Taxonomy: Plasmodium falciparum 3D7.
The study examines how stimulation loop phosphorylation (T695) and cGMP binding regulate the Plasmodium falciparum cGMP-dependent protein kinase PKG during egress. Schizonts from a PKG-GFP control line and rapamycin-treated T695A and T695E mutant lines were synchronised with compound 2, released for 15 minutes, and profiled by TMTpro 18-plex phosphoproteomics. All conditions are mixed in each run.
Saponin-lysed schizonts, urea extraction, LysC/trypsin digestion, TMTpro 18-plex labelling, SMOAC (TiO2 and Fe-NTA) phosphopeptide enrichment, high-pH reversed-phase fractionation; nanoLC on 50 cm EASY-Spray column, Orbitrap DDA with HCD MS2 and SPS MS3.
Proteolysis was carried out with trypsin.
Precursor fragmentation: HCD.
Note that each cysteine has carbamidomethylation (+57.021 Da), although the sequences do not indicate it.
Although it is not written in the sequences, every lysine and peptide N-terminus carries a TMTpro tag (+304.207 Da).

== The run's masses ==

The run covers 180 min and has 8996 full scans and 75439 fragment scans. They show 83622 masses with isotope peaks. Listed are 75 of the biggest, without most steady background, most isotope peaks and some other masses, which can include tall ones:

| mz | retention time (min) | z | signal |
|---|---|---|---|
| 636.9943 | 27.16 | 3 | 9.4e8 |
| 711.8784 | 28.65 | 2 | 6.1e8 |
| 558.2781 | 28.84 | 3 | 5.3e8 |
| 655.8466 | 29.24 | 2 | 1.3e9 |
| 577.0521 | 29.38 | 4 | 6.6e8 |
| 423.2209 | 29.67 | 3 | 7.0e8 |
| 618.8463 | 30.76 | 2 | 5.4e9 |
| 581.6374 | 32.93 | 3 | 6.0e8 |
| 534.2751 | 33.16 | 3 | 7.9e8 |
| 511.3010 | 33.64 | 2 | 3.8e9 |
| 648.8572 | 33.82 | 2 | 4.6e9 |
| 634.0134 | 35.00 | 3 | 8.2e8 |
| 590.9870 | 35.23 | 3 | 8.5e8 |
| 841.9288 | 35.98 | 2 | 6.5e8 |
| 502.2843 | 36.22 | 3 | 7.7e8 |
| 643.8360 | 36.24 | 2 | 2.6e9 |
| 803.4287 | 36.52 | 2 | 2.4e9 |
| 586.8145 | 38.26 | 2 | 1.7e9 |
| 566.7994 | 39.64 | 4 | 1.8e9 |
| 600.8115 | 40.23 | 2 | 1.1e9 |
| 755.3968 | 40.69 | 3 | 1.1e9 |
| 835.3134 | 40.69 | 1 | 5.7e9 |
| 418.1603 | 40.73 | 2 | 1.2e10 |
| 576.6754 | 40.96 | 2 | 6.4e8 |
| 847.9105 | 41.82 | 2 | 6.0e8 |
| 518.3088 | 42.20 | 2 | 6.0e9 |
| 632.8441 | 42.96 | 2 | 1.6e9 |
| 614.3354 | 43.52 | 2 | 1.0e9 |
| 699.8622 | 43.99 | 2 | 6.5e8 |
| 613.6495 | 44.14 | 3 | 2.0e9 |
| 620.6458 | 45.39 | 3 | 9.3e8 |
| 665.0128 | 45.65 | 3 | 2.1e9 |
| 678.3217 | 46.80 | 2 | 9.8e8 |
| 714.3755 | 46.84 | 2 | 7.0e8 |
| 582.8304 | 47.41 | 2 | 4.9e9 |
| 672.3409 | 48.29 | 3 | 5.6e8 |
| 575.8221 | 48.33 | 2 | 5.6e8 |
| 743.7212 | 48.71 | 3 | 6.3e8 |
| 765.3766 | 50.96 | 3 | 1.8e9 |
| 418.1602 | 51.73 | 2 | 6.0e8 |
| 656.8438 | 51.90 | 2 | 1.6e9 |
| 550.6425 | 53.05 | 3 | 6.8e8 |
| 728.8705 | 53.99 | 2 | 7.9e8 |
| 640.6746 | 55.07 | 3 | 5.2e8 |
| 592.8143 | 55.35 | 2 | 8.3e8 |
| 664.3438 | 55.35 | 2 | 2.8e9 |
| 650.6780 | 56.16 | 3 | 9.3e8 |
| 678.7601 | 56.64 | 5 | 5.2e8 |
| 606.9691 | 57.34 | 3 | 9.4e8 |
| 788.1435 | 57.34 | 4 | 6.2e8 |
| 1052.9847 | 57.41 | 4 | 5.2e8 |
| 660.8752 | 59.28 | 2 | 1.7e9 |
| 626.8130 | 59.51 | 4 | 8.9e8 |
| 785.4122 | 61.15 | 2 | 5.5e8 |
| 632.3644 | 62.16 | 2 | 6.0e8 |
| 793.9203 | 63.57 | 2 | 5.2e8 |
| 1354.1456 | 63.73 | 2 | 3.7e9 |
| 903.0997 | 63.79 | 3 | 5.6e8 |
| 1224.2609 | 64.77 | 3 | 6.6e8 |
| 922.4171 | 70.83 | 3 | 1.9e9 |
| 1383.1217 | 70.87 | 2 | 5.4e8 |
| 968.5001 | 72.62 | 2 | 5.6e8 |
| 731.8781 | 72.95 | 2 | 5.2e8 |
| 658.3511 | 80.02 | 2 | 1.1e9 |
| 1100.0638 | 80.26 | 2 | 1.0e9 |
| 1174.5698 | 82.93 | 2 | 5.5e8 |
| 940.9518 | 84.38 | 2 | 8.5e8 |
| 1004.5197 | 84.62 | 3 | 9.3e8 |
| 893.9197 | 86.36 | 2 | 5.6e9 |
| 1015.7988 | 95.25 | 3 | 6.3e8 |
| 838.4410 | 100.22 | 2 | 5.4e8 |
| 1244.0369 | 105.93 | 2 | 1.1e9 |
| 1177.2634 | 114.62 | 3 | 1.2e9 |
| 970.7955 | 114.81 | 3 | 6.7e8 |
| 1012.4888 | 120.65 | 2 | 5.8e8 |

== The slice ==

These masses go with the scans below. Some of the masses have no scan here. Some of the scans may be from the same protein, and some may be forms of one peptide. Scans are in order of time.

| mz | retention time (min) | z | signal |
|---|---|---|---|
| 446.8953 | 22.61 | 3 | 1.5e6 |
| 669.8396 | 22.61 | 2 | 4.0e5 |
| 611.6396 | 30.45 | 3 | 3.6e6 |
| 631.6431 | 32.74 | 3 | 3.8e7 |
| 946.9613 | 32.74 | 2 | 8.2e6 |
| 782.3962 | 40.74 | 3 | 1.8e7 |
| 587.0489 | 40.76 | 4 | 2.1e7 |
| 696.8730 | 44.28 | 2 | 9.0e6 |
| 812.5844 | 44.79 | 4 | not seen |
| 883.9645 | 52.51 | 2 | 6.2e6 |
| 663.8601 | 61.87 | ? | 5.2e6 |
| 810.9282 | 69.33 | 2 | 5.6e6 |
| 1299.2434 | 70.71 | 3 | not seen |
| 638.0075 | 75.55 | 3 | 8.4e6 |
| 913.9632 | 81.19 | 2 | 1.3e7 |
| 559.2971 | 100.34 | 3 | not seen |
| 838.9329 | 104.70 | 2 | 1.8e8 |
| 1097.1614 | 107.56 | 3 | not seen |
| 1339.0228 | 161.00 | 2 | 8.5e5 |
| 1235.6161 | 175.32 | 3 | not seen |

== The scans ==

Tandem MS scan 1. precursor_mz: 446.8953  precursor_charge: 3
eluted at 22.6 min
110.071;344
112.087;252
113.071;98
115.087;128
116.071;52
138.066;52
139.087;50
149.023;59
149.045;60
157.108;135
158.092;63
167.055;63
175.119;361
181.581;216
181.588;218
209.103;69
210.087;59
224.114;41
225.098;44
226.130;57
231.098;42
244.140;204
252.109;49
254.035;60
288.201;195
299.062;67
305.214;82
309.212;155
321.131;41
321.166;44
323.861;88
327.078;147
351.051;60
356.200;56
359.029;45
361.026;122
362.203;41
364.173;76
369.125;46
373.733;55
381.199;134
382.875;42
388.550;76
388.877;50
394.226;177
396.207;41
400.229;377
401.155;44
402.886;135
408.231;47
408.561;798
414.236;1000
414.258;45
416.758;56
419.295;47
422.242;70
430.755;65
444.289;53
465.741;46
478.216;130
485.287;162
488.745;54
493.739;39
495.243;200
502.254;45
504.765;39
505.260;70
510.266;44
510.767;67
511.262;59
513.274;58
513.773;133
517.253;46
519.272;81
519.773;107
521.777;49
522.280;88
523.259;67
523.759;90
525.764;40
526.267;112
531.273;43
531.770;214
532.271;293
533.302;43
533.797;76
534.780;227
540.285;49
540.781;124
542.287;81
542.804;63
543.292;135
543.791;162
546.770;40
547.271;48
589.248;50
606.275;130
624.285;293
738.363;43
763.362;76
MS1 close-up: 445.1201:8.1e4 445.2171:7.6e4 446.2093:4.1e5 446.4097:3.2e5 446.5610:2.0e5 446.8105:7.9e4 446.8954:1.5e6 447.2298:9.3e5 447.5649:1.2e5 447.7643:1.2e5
Peak labels: {"110.071": "immonium H", "112.087": "immonium R-NH3", "157.108": "y1-H2O", "158.092": "y1-NH3", "175.119": "y1", "244.140": "y2-H3PO4", "305.214": "intact tag", "309.212": "b2²⁺", "373.733": "b3²⁺", "381.199": "y3-H3PO4", "414.236": "precursor-H3PO4³⁺", "422.242": "b4-NH3²⁺", "430.755": "b4²⁺", "495.243": "y4-H3PO4", "533.797": "b6-H3PO4²⁺", "624.285": "y5-H3PO4"}
Possible peptides:
* RRENHS[Phospho]R, probability 99%

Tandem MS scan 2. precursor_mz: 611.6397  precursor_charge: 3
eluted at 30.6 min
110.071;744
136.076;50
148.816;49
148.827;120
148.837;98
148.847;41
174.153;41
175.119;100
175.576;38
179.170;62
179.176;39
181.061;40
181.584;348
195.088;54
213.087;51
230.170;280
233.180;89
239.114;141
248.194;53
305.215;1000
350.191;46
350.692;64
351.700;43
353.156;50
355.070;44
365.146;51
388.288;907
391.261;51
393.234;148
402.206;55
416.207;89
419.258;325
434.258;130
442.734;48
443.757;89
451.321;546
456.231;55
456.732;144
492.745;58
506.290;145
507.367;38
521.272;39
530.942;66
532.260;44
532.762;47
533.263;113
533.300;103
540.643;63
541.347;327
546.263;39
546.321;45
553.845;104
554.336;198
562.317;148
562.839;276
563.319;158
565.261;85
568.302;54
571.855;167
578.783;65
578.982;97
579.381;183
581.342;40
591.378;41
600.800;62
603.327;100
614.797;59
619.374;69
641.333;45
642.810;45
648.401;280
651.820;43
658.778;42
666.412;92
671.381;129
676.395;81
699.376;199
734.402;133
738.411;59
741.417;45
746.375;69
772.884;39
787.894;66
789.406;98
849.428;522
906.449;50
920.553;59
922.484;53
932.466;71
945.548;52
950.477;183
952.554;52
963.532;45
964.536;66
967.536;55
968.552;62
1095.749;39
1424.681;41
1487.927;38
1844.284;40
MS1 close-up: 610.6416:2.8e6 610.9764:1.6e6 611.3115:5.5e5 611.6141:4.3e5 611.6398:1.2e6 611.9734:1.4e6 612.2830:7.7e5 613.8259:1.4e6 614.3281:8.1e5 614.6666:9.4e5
Peak labels: {"110.071": "immonium H", "305.215": "intact tag", "391.261": "a1", "393.234": "y4-H3PO4²⁺", "419.258": "b1", "443.757": "y5-H3PO4²⁺", "451.321": "y1", "492.745": "y5²⁺", "506.290": "b2", "578.783": "b8-H3PO4²⁺", "578.982": "precursor-H3PO4³⁺", "579.381": "y2", "591.378": "a3", "619.374": "b3", "642.810": "b9-H3PO4²⁺", "648.401": "y3-H3PO4", "734.402": "b4", "746.375": "y3", "849.428": "b5", "922.484": "a6", "932.466": "b6-H2O", "950.477": "b6"}
Possible peptides:
* NSIDDTHS[Phospho]QK, probability 99%

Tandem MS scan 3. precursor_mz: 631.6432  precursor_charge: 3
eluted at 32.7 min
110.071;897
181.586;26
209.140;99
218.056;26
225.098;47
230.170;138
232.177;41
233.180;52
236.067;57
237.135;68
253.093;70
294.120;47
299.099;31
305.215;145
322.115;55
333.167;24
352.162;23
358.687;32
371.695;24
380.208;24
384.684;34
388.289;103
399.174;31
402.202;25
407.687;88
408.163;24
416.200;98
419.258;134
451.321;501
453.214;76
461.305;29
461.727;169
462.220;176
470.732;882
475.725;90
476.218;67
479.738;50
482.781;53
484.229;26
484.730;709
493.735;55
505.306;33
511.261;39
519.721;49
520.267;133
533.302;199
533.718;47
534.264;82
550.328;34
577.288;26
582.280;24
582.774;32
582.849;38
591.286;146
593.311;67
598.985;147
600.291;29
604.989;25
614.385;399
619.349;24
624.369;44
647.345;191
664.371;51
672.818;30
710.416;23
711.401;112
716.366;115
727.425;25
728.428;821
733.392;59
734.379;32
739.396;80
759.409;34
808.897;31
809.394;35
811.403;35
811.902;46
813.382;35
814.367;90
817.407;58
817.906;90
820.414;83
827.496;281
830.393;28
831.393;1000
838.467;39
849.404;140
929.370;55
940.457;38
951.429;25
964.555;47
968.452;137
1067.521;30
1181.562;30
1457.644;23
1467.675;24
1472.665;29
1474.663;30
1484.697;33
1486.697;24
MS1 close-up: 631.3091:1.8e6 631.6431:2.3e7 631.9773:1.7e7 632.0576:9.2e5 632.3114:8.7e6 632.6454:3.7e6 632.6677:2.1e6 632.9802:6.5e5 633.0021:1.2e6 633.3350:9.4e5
Peak labels: {"110.071": "immonium H", "209.140": "int(HV-CO)", "225.098": "int(DH-CO)", "237.135": "int(HV)", "253.093": "int(DH)", "305.215": "intact tag", "352.162": "int(DHV)", "416.200": "y7³⁺", "419.258": "b1", "451.321": "y1", "482.781": "y5²⁺", "484.730": "b6-H3PO4²⁺", "505.306": "a2", "533.302": "b2", "533.718": "b6²⁺", "534.264": "b7-H3PO4²⁺", "591.286": "b8-H3PO4²⁺", "598.985": "precursor-H3PO4³⁺", "614.385": "y2", "619.349": "a3", "647.345": "b3", "672.818": "b9-H3PO4²⁺", "710.416": "y3-H2O", "711.401": "y3-NH3", "716.366": "b4-H3PO4", "728.428": "y3", "827.496": "y4", "831.393": "b5-H3PO4", "929.370": "b5", "964.555": "y5", "968.452": "b6-H3PO4", "1067.521": "b7-H3PO4", "1181.562": "b8-H3PO4", "1457.644": "y9-NH3", "1474.663": "y9"}
Possible peptides:
* NNNS[Phospho]DHVNYK, probability 99%

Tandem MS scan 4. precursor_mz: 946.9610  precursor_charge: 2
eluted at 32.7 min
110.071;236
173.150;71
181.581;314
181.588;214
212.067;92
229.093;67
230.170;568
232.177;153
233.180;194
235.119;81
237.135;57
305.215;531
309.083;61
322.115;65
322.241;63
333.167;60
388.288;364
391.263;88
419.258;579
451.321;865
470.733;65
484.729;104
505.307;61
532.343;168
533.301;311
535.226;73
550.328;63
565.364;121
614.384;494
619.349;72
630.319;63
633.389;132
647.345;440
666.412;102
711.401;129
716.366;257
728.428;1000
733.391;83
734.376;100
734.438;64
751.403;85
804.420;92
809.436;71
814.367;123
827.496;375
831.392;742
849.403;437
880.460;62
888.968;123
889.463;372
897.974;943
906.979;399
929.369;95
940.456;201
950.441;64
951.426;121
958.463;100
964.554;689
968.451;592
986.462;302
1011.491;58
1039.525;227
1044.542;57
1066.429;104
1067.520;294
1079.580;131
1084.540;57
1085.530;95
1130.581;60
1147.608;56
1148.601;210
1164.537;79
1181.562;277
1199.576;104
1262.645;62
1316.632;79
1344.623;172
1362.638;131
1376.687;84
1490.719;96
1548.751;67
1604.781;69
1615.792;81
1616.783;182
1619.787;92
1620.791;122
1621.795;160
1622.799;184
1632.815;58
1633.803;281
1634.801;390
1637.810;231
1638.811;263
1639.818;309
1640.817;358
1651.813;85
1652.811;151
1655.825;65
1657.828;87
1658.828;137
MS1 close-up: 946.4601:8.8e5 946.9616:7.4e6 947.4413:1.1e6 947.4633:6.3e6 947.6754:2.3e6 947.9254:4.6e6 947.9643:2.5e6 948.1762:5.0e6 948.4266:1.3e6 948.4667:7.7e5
Same neutral mass as scan 3, at another charge and at about the same time. Recurring here: scan 3's b2, b3, b5, y1, y2, y3, y4 and y5.
Peak labels: {"110.071": "immonium H", "229.093": "int(NN)", "237.135": "int(HV)", "305.215": "intact tag", "391.263": "a1", "419.258": "b1", "451.321": "y1", "484.729": "b6-H3PO4²⁺", "505.307": "a2", "533.301": "b2", "614.384": "y2", "619.349": "a3", "630.319": "b3-NH3", "647.345": "b3", "711.401": "y3-NH3", "716.366": "b4-H3PO4", "728.428": "y3", "827.496": "y4", "831.392": "b5-H3PO4", "897.974": "precursor-H3PO4²⁺", "929.369": "b5", "964.554": "y5", "968.451": "b6-H3PO4", "1066.429": "b6", "1067.520": "b7-H3PO4", "1079.580": "y6", "1148.601": "y7-H3PO4", "1181.562": "b8-H3PO4", "1262.645": "y8-H3PO4", "1344.623": "b9-H3PO4", "1376.687": "y9-H3PO4"}
Possible peptides:
* NNNS[Phospho]DHVNYK, probability 99%

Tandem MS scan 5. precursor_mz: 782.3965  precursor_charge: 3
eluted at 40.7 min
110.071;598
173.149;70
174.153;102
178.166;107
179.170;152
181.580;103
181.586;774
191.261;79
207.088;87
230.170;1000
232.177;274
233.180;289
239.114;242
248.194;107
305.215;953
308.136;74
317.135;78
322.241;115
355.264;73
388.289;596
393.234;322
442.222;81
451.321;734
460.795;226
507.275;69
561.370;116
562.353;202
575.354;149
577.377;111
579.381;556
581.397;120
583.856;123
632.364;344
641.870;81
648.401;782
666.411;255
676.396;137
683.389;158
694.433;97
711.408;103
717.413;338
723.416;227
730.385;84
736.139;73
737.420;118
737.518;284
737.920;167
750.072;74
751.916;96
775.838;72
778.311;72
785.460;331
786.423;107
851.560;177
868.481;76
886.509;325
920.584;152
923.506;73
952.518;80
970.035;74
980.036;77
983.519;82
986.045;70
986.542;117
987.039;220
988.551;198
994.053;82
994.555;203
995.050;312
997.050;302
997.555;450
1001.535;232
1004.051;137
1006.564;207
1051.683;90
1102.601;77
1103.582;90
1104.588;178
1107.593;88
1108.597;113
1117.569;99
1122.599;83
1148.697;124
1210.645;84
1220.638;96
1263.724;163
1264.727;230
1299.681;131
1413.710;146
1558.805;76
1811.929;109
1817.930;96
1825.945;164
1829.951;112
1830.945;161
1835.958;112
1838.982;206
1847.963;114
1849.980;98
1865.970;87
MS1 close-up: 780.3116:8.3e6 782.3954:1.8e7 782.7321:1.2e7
Peak labels: {"110.071": "immonium H", "305.215": "intact tag", "393.234": "y4-H3PO4²⁺", "442.222": "y4²⁺", "451.321": "y1", "460.795": "b3-H3PO4²⁺", "561.370": "y2-H2O", "562.353": "y2-NH3", "579.381": "y2", "632.364": "b6-H3PO4²⁺", "648.401": "y3-H3PO4", "737.518": "b1", "785.460": "y4-H3PO4", "851.560": "b2", "886.509": "y5-H3PO4", "920.584": "b3-H3PO4", "1001.535": "b3-NH3", "1148.697": "b5-H3PO4", "1263.724": "b6-H3PO4", "1264.727": "b6-H3PO4 iso1"}
Possible peptides:
* KNS[Phospho]IDDTHS[Phospho]QK, probability 99%

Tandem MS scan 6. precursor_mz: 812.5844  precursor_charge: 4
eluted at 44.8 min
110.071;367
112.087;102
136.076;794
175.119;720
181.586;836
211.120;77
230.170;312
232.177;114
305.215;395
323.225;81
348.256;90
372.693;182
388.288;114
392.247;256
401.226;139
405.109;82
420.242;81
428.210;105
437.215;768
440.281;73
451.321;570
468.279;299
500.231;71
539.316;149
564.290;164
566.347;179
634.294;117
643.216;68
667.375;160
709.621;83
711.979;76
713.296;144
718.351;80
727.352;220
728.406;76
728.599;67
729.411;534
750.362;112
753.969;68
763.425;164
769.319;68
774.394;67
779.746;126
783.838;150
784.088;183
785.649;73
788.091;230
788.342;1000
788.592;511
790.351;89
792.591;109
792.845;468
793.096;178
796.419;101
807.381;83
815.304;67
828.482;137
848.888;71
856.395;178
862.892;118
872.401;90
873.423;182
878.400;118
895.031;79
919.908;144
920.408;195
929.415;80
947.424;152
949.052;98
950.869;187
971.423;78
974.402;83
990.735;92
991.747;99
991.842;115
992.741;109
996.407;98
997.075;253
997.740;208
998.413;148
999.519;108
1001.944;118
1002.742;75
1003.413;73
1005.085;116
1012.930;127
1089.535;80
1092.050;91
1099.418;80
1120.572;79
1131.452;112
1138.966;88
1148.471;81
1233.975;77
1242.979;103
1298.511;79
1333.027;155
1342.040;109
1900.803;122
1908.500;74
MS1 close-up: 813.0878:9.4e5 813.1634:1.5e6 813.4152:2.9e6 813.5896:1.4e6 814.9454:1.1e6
Peak labels: {"112.087": "immonium R-NH3", "136.076": "immonium Y", "175.119": "y1", "305.215": "intact tag", "372.693": "y5²⁺", "401.226": "y3-NH3", "405.109": "int(CDE)", "428.210": "y6-H2O²⁺", "437.215": "y6²⁺", "440.281": "a1", "468.279": "b1", "539.316": "b2", "564.290": "y4-NH3", "667.375": "b3", "713.296": "y10²⁺", "718.351": "b10-H3PO4²⁺", "727.352": "y5-NH3", "788.091": "precursor-H3PO4⁴⁺", "796.419": "b4", "856.395": "y6-NH3", "862.892": "b12-H3PO4²⁺", "873.423": "y6", "919.908": "b13-H3PO4²⁺", "920.408": "b13-H3PO4²⁺ iso1", "950.869": "y14²⁺", "971.423": "y7-NH3", "1131.452": "y8-NH3", "1138.966": "b16-H3PO4²⁺", "1148.471": "y8"}
Possible peptides:
* YAQENNS[Phospho]RGECENYCDEYYSRR, probability 99%

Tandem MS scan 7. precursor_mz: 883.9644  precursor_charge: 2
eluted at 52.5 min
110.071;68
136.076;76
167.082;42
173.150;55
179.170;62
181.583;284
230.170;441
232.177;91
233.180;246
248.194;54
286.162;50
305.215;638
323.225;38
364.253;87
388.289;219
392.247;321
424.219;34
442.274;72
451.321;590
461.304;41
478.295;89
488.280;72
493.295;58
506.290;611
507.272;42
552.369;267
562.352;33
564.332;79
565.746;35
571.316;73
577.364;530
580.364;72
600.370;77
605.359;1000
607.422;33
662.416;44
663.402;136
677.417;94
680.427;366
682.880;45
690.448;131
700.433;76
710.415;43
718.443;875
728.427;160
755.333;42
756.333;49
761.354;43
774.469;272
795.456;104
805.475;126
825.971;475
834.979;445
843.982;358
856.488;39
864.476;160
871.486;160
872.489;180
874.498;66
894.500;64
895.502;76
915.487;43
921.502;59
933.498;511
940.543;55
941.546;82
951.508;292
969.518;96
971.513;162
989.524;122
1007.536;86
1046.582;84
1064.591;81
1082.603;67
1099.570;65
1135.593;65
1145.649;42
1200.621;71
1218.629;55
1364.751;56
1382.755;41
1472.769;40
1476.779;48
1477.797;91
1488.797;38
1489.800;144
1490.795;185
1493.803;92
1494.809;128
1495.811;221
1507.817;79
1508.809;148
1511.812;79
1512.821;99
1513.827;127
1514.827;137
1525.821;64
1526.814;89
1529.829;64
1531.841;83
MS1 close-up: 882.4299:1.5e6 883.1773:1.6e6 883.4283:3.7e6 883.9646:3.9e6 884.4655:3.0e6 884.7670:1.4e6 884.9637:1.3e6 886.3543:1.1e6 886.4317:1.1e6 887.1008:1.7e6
Peak labels: {"305.215": "intact tag", "364.253": "a1", "392.247": "b1", "451.321": "y1", "478.295": "a2", "488.280": "b2-H2O", "506.290": "b2", "552.369": "y2", "577.364": "a3", "605.359": "b3", "662.416": "y3-H2O", "663.402": "y3-NH3", "680.427": "y3", "690.448": "a4", "700.433": "b4-H2O", "718.443": "b4", "795.456": "y4", "805.475": "b5", "834.979": "precursor-H3PO4²⁺", "864.476": "y5-H3PO4", "874.498": "b6-H3PO4", "951.508": "y6-H3PO4", "989.524": "b7-H3PO4", "1064.591": "y7-H3PO4", "1218.629": "b9-H3PO4"}
Possible peptides:
* SNVISS[Phospho]DQTK, probability 99%

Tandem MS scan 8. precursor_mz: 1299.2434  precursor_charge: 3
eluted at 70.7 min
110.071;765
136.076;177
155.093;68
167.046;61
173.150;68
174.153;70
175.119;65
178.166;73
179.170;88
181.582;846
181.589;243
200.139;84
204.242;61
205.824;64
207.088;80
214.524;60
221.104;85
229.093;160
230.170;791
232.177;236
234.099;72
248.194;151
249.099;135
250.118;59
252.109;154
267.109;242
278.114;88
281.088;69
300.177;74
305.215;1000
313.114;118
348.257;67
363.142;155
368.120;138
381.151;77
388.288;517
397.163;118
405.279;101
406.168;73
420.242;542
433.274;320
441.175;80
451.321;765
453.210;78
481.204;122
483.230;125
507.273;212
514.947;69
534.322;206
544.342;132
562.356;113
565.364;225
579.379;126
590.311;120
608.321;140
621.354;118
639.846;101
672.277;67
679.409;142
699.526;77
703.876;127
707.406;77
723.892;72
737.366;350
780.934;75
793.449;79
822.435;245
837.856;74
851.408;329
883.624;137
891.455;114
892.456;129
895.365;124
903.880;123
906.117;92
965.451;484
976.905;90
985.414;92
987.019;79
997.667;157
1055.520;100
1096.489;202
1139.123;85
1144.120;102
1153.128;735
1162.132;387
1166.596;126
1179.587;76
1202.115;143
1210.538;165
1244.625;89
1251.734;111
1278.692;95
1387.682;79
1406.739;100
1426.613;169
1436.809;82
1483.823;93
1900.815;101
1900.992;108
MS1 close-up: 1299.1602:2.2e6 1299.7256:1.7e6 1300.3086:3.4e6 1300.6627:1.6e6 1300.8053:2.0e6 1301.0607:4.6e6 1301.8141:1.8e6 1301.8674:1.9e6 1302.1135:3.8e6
Peak labels: no assignments
Possible peptides: no reliable match

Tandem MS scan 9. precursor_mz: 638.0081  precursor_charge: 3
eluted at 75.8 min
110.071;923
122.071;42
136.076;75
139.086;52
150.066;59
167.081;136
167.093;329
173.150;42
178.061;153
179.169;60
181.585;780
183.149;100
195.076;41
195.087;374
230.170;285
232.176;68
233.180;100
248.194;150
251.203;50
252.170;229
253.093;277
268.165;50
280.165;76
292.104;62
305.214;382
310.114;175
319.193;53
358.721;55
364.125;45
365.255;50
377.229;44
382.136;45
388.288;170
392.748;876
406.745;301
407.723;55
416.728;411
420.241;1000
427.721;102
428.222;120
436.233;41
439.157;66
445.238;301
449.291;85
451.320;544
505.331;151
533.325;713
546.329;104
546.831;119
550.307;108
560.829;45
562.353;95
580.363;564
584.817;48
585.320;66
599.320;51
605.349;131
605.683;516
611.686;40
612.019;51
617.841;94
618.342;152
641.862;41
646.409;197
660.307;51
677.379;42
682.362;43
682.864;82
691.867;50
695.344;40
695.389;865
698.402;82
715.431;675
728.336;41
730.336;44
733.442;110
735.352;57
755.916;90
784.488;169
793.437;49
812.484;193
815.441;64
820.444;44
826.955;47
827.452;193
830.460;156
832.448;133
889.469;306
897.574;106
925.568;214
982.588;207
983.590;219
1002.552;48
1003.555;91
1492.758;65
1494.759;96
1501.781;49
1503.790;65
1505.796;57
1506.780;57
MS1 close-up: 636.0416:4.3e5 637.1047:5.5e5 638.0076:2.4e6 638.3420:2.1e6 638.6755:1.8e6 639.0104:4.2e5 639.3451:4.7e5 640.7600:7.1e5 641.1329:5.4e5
Peak labels: {"110.071": "immonium H", "167.093": "int(GH-CO)", "195.087": "int(GH)", "253.093": "int(HD)", "268.165": "int(PIG)", "305.214": "intact tag", "310.114": "int(GHD)", "364.125": "int(HDE-H2O)", "382.136": "int(HDE)", "407.723": "y4-H2O²⁺", "416.728": "y4²⁺", "420.241": "b1", "436.233": "y5-H2O²⁺", "439.157": "int(GHDE)", "445.238": "y5²⁺", "451.320": "y1", "505.331": "a2", "533.325": "b2", "550.307": "y7²⁺", "562.353": "y2-H2O", "580.363": "y2", "584.817": "y8-H3PO4²⁺", "585.320": "y8-H3PO4²⁺ iso1", "605.349": "precursor-H3PO4³⁺", "617.841": "b9-H3PO4²⁺", "646.409": "b3", "677.379": "y3-H2O", "682.362": "b10-H3PO4²⁺", "695.389": "y3", "715.431": "b4-H3PO4", "812.484": "b5-H3PO4", "832.448": "y4", "889.469": "y5", "925.568": "b6-H3PO4", "982.588": "b7-H3PO4", "983.590": "b7-H3PO4 iso1", "1002.552": "y6"}
Possible peptides:
* DIIS[Phospho]PIGHDEK, probability 99%

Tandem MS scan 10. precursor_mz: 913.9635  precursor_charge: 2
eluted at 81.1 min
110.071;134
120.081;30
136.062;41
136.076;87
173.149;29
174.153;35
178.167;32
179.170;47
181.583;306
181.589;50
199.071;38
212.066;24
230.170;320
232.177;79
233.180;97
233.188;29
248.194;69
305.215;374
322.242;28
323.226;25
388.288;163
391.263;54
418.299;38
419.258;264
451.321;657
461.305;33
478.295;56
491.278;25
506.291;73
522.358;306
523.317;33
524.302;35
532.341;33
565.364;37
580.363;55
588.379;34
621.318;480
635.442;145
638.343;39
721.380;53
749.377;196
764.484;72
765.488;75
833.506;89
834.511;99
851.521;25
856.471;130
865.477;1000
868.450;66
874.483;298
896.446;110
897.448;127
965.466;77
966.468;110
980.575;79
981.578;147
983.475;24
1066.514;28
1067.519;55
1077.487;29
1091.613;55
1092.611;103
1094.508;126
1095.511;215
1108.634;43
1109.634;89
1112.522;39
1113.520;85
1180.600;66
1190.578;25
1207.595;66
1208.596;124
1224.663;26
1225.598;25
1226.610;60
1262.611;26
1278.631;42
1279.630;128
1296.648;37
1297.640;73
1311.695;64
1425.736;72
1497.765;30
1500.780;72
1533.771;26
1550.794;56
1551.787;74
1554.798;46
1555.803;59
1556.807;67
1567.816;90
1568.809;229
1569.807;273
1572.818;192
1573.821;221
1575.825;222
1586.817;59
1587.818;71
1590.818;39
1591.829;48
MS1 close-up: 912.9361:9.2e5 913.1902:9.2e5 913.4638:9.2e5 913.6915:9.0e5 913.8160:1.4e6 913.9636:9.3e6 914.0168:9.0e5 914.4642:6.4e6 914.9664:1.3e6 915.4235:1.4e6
Peak labels: {"120.081": "immonium F", "305.215": "intact tag", "391.263": "a1", "419.258": "b1", "451.321": "y1", "478.295": "a2", "506.291": "b2", "522.358": "y2", "621.318": "b3", "635.442": "y3", "721.380": "a4", "749.377": "b4", "764.484": "y4", "833.506": "y5-H3PO4", "868.450": "a5", "896.446": "b5", "965.466": "b6-H3PO4", "980.575": "y6-H3PO4", "1094.508": "b7-H3PO4", "1108.634": "y7-H3PO4", "1207.595": "b8-H3PO4", "1278.631": "b9-H3PO4"}
Possible peptides:
* NSDQFS[Phospho]ELAK, probability 99%

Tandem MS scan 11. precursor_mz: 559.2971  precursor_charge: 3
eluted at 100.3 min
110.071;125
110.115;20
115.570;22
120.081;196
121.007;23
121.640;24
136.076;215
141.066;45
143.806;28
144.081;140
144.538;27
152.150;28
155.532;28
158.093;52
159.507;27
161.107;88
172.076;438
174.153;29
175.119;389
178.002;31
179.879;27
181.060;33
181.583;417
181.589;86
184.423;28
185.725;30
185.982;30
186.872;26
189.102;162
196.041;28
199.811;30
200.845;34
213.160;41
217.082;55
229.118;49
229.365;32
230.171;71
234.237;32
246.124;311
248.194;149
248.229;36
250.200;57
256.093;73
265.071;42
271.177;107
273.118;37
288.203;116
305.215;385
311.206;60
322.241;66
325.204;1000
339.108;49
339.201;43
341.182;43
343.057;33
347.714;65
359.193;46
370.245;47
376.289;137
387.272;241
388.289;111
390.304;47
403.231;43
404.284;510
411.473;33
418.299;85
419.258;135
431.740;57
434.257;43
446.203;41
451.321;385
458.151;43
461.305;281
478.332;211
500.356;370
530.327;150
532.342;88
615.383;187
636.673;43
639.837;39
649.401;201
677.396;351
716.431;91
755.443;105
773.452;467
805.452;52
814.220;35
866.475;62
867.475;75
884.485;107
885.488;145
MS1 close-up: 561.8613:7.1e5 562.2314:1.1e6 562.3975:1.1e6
Peak labels: {"120.081": "immonium F", "158.093": "y1-NH3", "175.119": "y1", "271.177": "y2-NH3", "288.203": "y2", "305.215": "intact tag", "370.245": "y3-NH3", "376.289": "a1", "387.272": "y3", "404.284": "b1", "461.305": "b2", "500.356": "y4", "530.327": "b3-H3PO4", "615.383": "y5", "677.396": "b4-H3PO4", "716.431": "y6", "755.443": "y7-H2O", "773.452": "y7", "805.452": "b5-H3PO4", "884.485": "y8-NH3"}
Possible peptides:
* VGS[Phospho]FQGTDIVIR, probability 99%

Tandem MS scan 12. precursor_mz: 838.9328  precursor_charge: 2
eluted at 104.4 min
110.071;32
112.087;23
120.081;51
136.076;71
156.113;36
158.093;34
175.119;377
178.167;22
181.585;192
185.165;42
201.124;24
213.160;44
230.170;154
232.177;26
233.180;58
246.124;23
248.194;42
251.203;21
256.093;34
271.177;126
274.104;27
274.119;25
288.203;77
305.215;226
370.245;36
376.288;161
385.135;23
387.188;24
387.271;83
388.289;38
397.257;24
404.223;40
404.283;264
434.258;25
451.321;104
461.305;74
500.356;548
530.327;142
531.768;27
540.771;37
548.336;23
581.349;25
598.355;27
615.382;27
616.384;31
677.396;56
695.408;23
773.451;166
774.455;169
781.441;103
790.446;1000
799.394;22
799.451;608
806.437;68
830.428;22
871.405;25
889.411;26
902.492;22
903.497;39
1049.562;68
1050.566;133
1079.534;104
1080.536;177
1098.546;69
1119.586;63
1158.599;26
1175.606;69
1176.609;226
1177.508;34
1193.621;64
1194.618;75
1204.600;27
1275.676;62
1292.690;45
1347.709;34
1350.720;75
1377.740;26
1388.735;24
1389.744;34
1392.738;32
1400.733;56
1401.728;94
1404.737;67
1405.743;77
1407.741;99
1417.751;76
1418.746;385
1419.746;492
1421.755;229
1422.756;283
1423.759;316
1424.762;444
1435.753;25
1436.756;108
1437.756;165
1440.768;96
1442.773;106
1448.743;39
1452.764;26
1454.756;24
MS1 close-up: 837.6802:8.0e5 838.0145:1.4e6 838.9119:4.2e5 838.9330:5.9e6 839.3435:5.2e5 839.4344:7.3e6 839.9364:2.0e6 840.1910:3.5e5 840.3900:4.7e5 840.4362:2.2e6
Relative to scan 11, this peptide measures about 0.98 Da heavier. The peaks in common include scan 11's b1, b2, y1, y2, y3, y4 and y5.
Peak labels: {"112.087": "immonium R-NH3", "120.081": "immonium F", "158.093": "y1-NH3", "175.119": "y1", "271.177": "y2-NH3", "288.203": "y2", "305.215": "intact tag", "370.245": "y3-NH3", "376.288": "a1", "387.271": "y3", "404.283": "b1", "461.305": "b2", "500.356": "y4", "530.327": "b3-H2O", "548.336": "b3", "598.355": "y5-NH3", "615.382": "y5", "677.396": "b4-H2O", "695.408": "b4", "806.437": "b5-H2O", "1079.534": "b8-H3PO4", "1175.606": "y11-H3PO4", "1177.508": "b8"}
Possible peptides:
* VGSFQ[Deamidated]GT[Phospho]DIVIR, probability 90%

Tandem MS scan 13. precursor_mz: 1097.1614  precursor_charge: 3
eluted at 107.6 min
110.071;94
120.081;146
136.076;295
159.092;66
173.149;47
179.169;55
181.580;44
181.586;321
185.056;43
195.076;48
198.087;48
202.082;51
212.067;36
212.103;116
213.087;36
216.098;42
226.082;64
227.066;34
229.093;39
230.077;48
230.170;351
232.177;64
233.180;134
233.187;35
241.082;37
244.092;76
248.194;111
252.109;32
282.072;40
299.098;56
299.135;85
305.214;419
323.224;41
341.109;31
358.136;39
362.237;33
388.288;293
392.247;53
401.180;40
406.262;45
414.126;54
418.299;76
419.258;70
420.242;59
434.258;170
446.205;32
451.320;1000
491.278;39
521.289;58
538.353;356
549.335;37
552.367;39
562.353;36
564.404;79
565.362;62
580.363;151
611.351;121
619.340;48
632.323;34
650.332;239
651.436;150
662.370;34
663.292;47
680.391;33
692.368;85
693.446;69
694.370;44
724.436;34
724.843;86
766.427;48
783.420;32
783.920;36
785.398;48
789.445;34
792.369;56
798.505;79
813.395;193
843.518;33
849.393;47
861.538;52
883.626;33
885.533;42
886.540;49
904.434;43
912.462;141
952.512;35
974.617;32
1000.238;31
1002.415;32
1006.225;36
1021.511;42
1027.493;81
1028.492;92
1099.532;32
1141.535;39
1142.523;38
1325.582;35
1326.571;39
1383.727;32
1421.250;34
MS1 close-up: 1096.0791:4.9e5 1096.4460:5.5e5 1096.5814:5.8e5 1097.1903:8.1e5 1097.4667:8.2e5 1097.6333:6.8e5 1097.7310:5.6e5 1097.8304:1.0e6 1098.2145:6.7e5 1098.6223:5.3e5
Peak labels: {"120.081": "immonium F", "136.076": "immonium Y", "299.135": "int(PNS)", "305.214": "intact tag", "358.136": "int(NEN)", "406.262": "a1", "434.258": "b1", "446.205": "int(PNSF)", "451.320": "y1", "521.289": "b2", "538.353": "y2", "632.323": "b3-H2O", "650.332": "b3", "651.436": "y3", "785.398": "a4", "798.505": "y4", "813.395": "b4", "885.533": "y5", "912.462": "b5", "1027.493": "b6", "1028.492": "b6 iso1", "1141.535": "b7", "1325.582": "b9-H3PO4"}
Possible peptides:
* ESEYVDNS[Phospho]DYYSNENPNSFLSK, probability 60%
* ESEYVDNSDYYS[Phospho]NENPNSFLSK, probability 15%
* ESEYVDNSDYY[Phospho]SNENPNSFLSK, probability 10%
* ESEYVDNSDY[Phospho]YSNENPNSFLSK, probability 10%
The fragments leave the site open.

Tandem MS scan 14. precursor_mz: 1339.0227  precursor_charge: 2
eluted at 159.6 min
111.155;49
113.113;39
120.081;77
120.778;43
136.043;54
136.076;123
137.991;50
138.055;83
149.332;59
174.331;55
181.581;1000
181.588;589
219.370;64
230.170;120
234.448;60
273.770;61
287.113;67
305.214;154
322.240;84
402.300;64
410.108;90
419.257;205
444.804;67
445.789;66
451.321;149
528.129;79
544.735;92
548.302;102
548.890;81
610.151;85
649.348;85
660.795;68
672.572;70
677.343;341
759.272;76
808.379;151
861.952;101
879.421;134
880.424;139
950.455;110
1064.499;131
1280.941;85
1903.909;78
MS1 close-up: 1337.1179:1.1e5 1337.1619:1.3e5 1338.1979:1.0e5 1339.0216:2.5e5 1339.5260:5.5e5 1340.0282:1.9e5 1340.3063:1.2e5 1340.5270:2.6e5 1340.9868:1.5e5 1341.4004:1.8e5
Peak labels: no assignments
Possible peptides: not identified

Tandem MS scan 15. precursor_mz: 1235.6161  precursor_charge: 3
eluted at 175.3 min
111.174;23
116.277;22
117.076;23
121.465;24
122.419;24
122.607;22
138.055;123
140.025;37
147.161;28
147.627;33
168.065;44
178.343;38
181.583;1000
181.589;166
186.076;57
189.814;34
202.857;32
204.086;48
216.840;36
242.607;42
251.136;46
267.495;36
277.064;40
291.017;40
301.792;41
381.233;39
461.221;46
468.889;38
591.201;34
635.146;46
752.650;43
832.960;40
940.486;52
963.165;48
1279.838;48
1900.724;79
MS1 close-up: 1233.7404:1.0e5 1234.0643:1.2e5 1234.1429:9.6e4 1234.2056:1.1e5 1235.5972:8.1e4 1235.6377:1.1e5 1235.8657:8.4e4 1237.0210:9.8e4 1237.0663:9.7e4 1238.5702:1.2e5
Peak labels: no assignments
Possible peptides: no confident match

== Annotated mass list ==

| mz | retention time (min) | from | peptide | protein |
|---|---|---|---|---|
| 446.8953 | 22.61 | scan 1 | RRENHS[Phospho]R | RNA-binding protein, putative (O97318) |
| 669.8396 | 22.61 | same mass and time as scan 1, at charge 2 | RRENHS[Phospho]R | RNA-binding protein, putative (O97318) |
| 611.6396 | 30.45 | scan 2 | NSIDDTHS[Phospho]QK | Protein phosphatase PPM6, putative (Q8IEM2) |
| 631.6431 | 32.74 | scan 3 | NNNS[Phospho]DHVNYK | Protein phosphatase PPM6, putative (Q8IEM2) |
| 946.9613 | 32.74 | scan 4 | NNNS[Phospho]DHVNYK | Protein phosphatase PPM6, putative (Q8IEM2) |
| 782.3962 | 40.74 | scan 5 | KNS[Phospho]IDDTHS[Phospho]QK | Protein phosphatase PPM6, putative (Q8IEM2) |
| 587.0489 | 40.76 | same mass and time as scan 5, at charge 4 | KNS[Phospho]IDDTHS[Phospho]QK | Protein phosphatase PPM6, putative (Q8IEM2) |
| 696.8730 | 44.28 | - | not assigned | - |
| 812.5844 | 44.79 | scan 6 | YAQENNS[Phospho]RGECENYCDEYYSRR | Protein phosphatase PPM6, putative (Q8IEM2) |
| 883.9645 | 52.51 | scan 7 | SNVISS[Phospho]DQTK | Uncharacterized protein (Q8I5T8) |
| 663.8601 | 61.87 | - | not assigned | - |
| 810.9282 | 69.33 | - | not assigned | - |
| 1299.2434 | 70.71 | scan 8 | not assigned | - |
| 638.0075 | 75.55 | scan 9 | DIIS[Phospho]PIGHDEK | RNA-binding protein, putative (O97318) |
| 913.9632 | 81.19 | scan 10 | NSDQFS[Phospho]ELAK | Protein phosphatase PPM6, putative (Q8IEM2) |
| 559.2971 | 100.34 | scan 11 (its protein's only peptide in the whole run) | VGS[Phospho]FQGTDIVIR | Pyruvate kinase (C6KTA4) (rests on one peptide) |
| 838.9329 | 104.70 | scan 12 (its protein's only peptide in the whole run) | VGSFQ[Deamidated]GT[Phospho]DIVIR | Pyruvate kinase (C6KTA4) (rests on one peptide) |
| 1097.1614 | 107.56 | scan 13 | ESEYVDNS[Phospho]DYYSNENPNSFLSK (site uncertain) | Uncharacterized protein (Q8I5T8) |
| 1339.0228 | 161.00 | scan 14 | not assigned | - |
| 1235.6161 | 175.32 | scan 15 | not assigned | - |

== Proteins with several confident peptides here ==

- Scans 1 and 9: 2 peptides of RNA-binding protein, putative (PF3D7_0319500, O97318). These scans cover residues 189-199 and 266-272 of its 309 residues.
- Scans 2, 3, 4, 5, 6 and 10: 5 peptides of Protein phosphatase PPM6, putative (PF3D7_1309200, Q8IEM2). These scans cover residues 21-31, 41-62 and 152-171 of its 827 residues.
- Scans 7 and 13: 2 peptides of Uncharacterized protein (PF3D7_1211200, Q8I5T8). These scans cover residues 447-468 and 968-977 of its 1831 residues.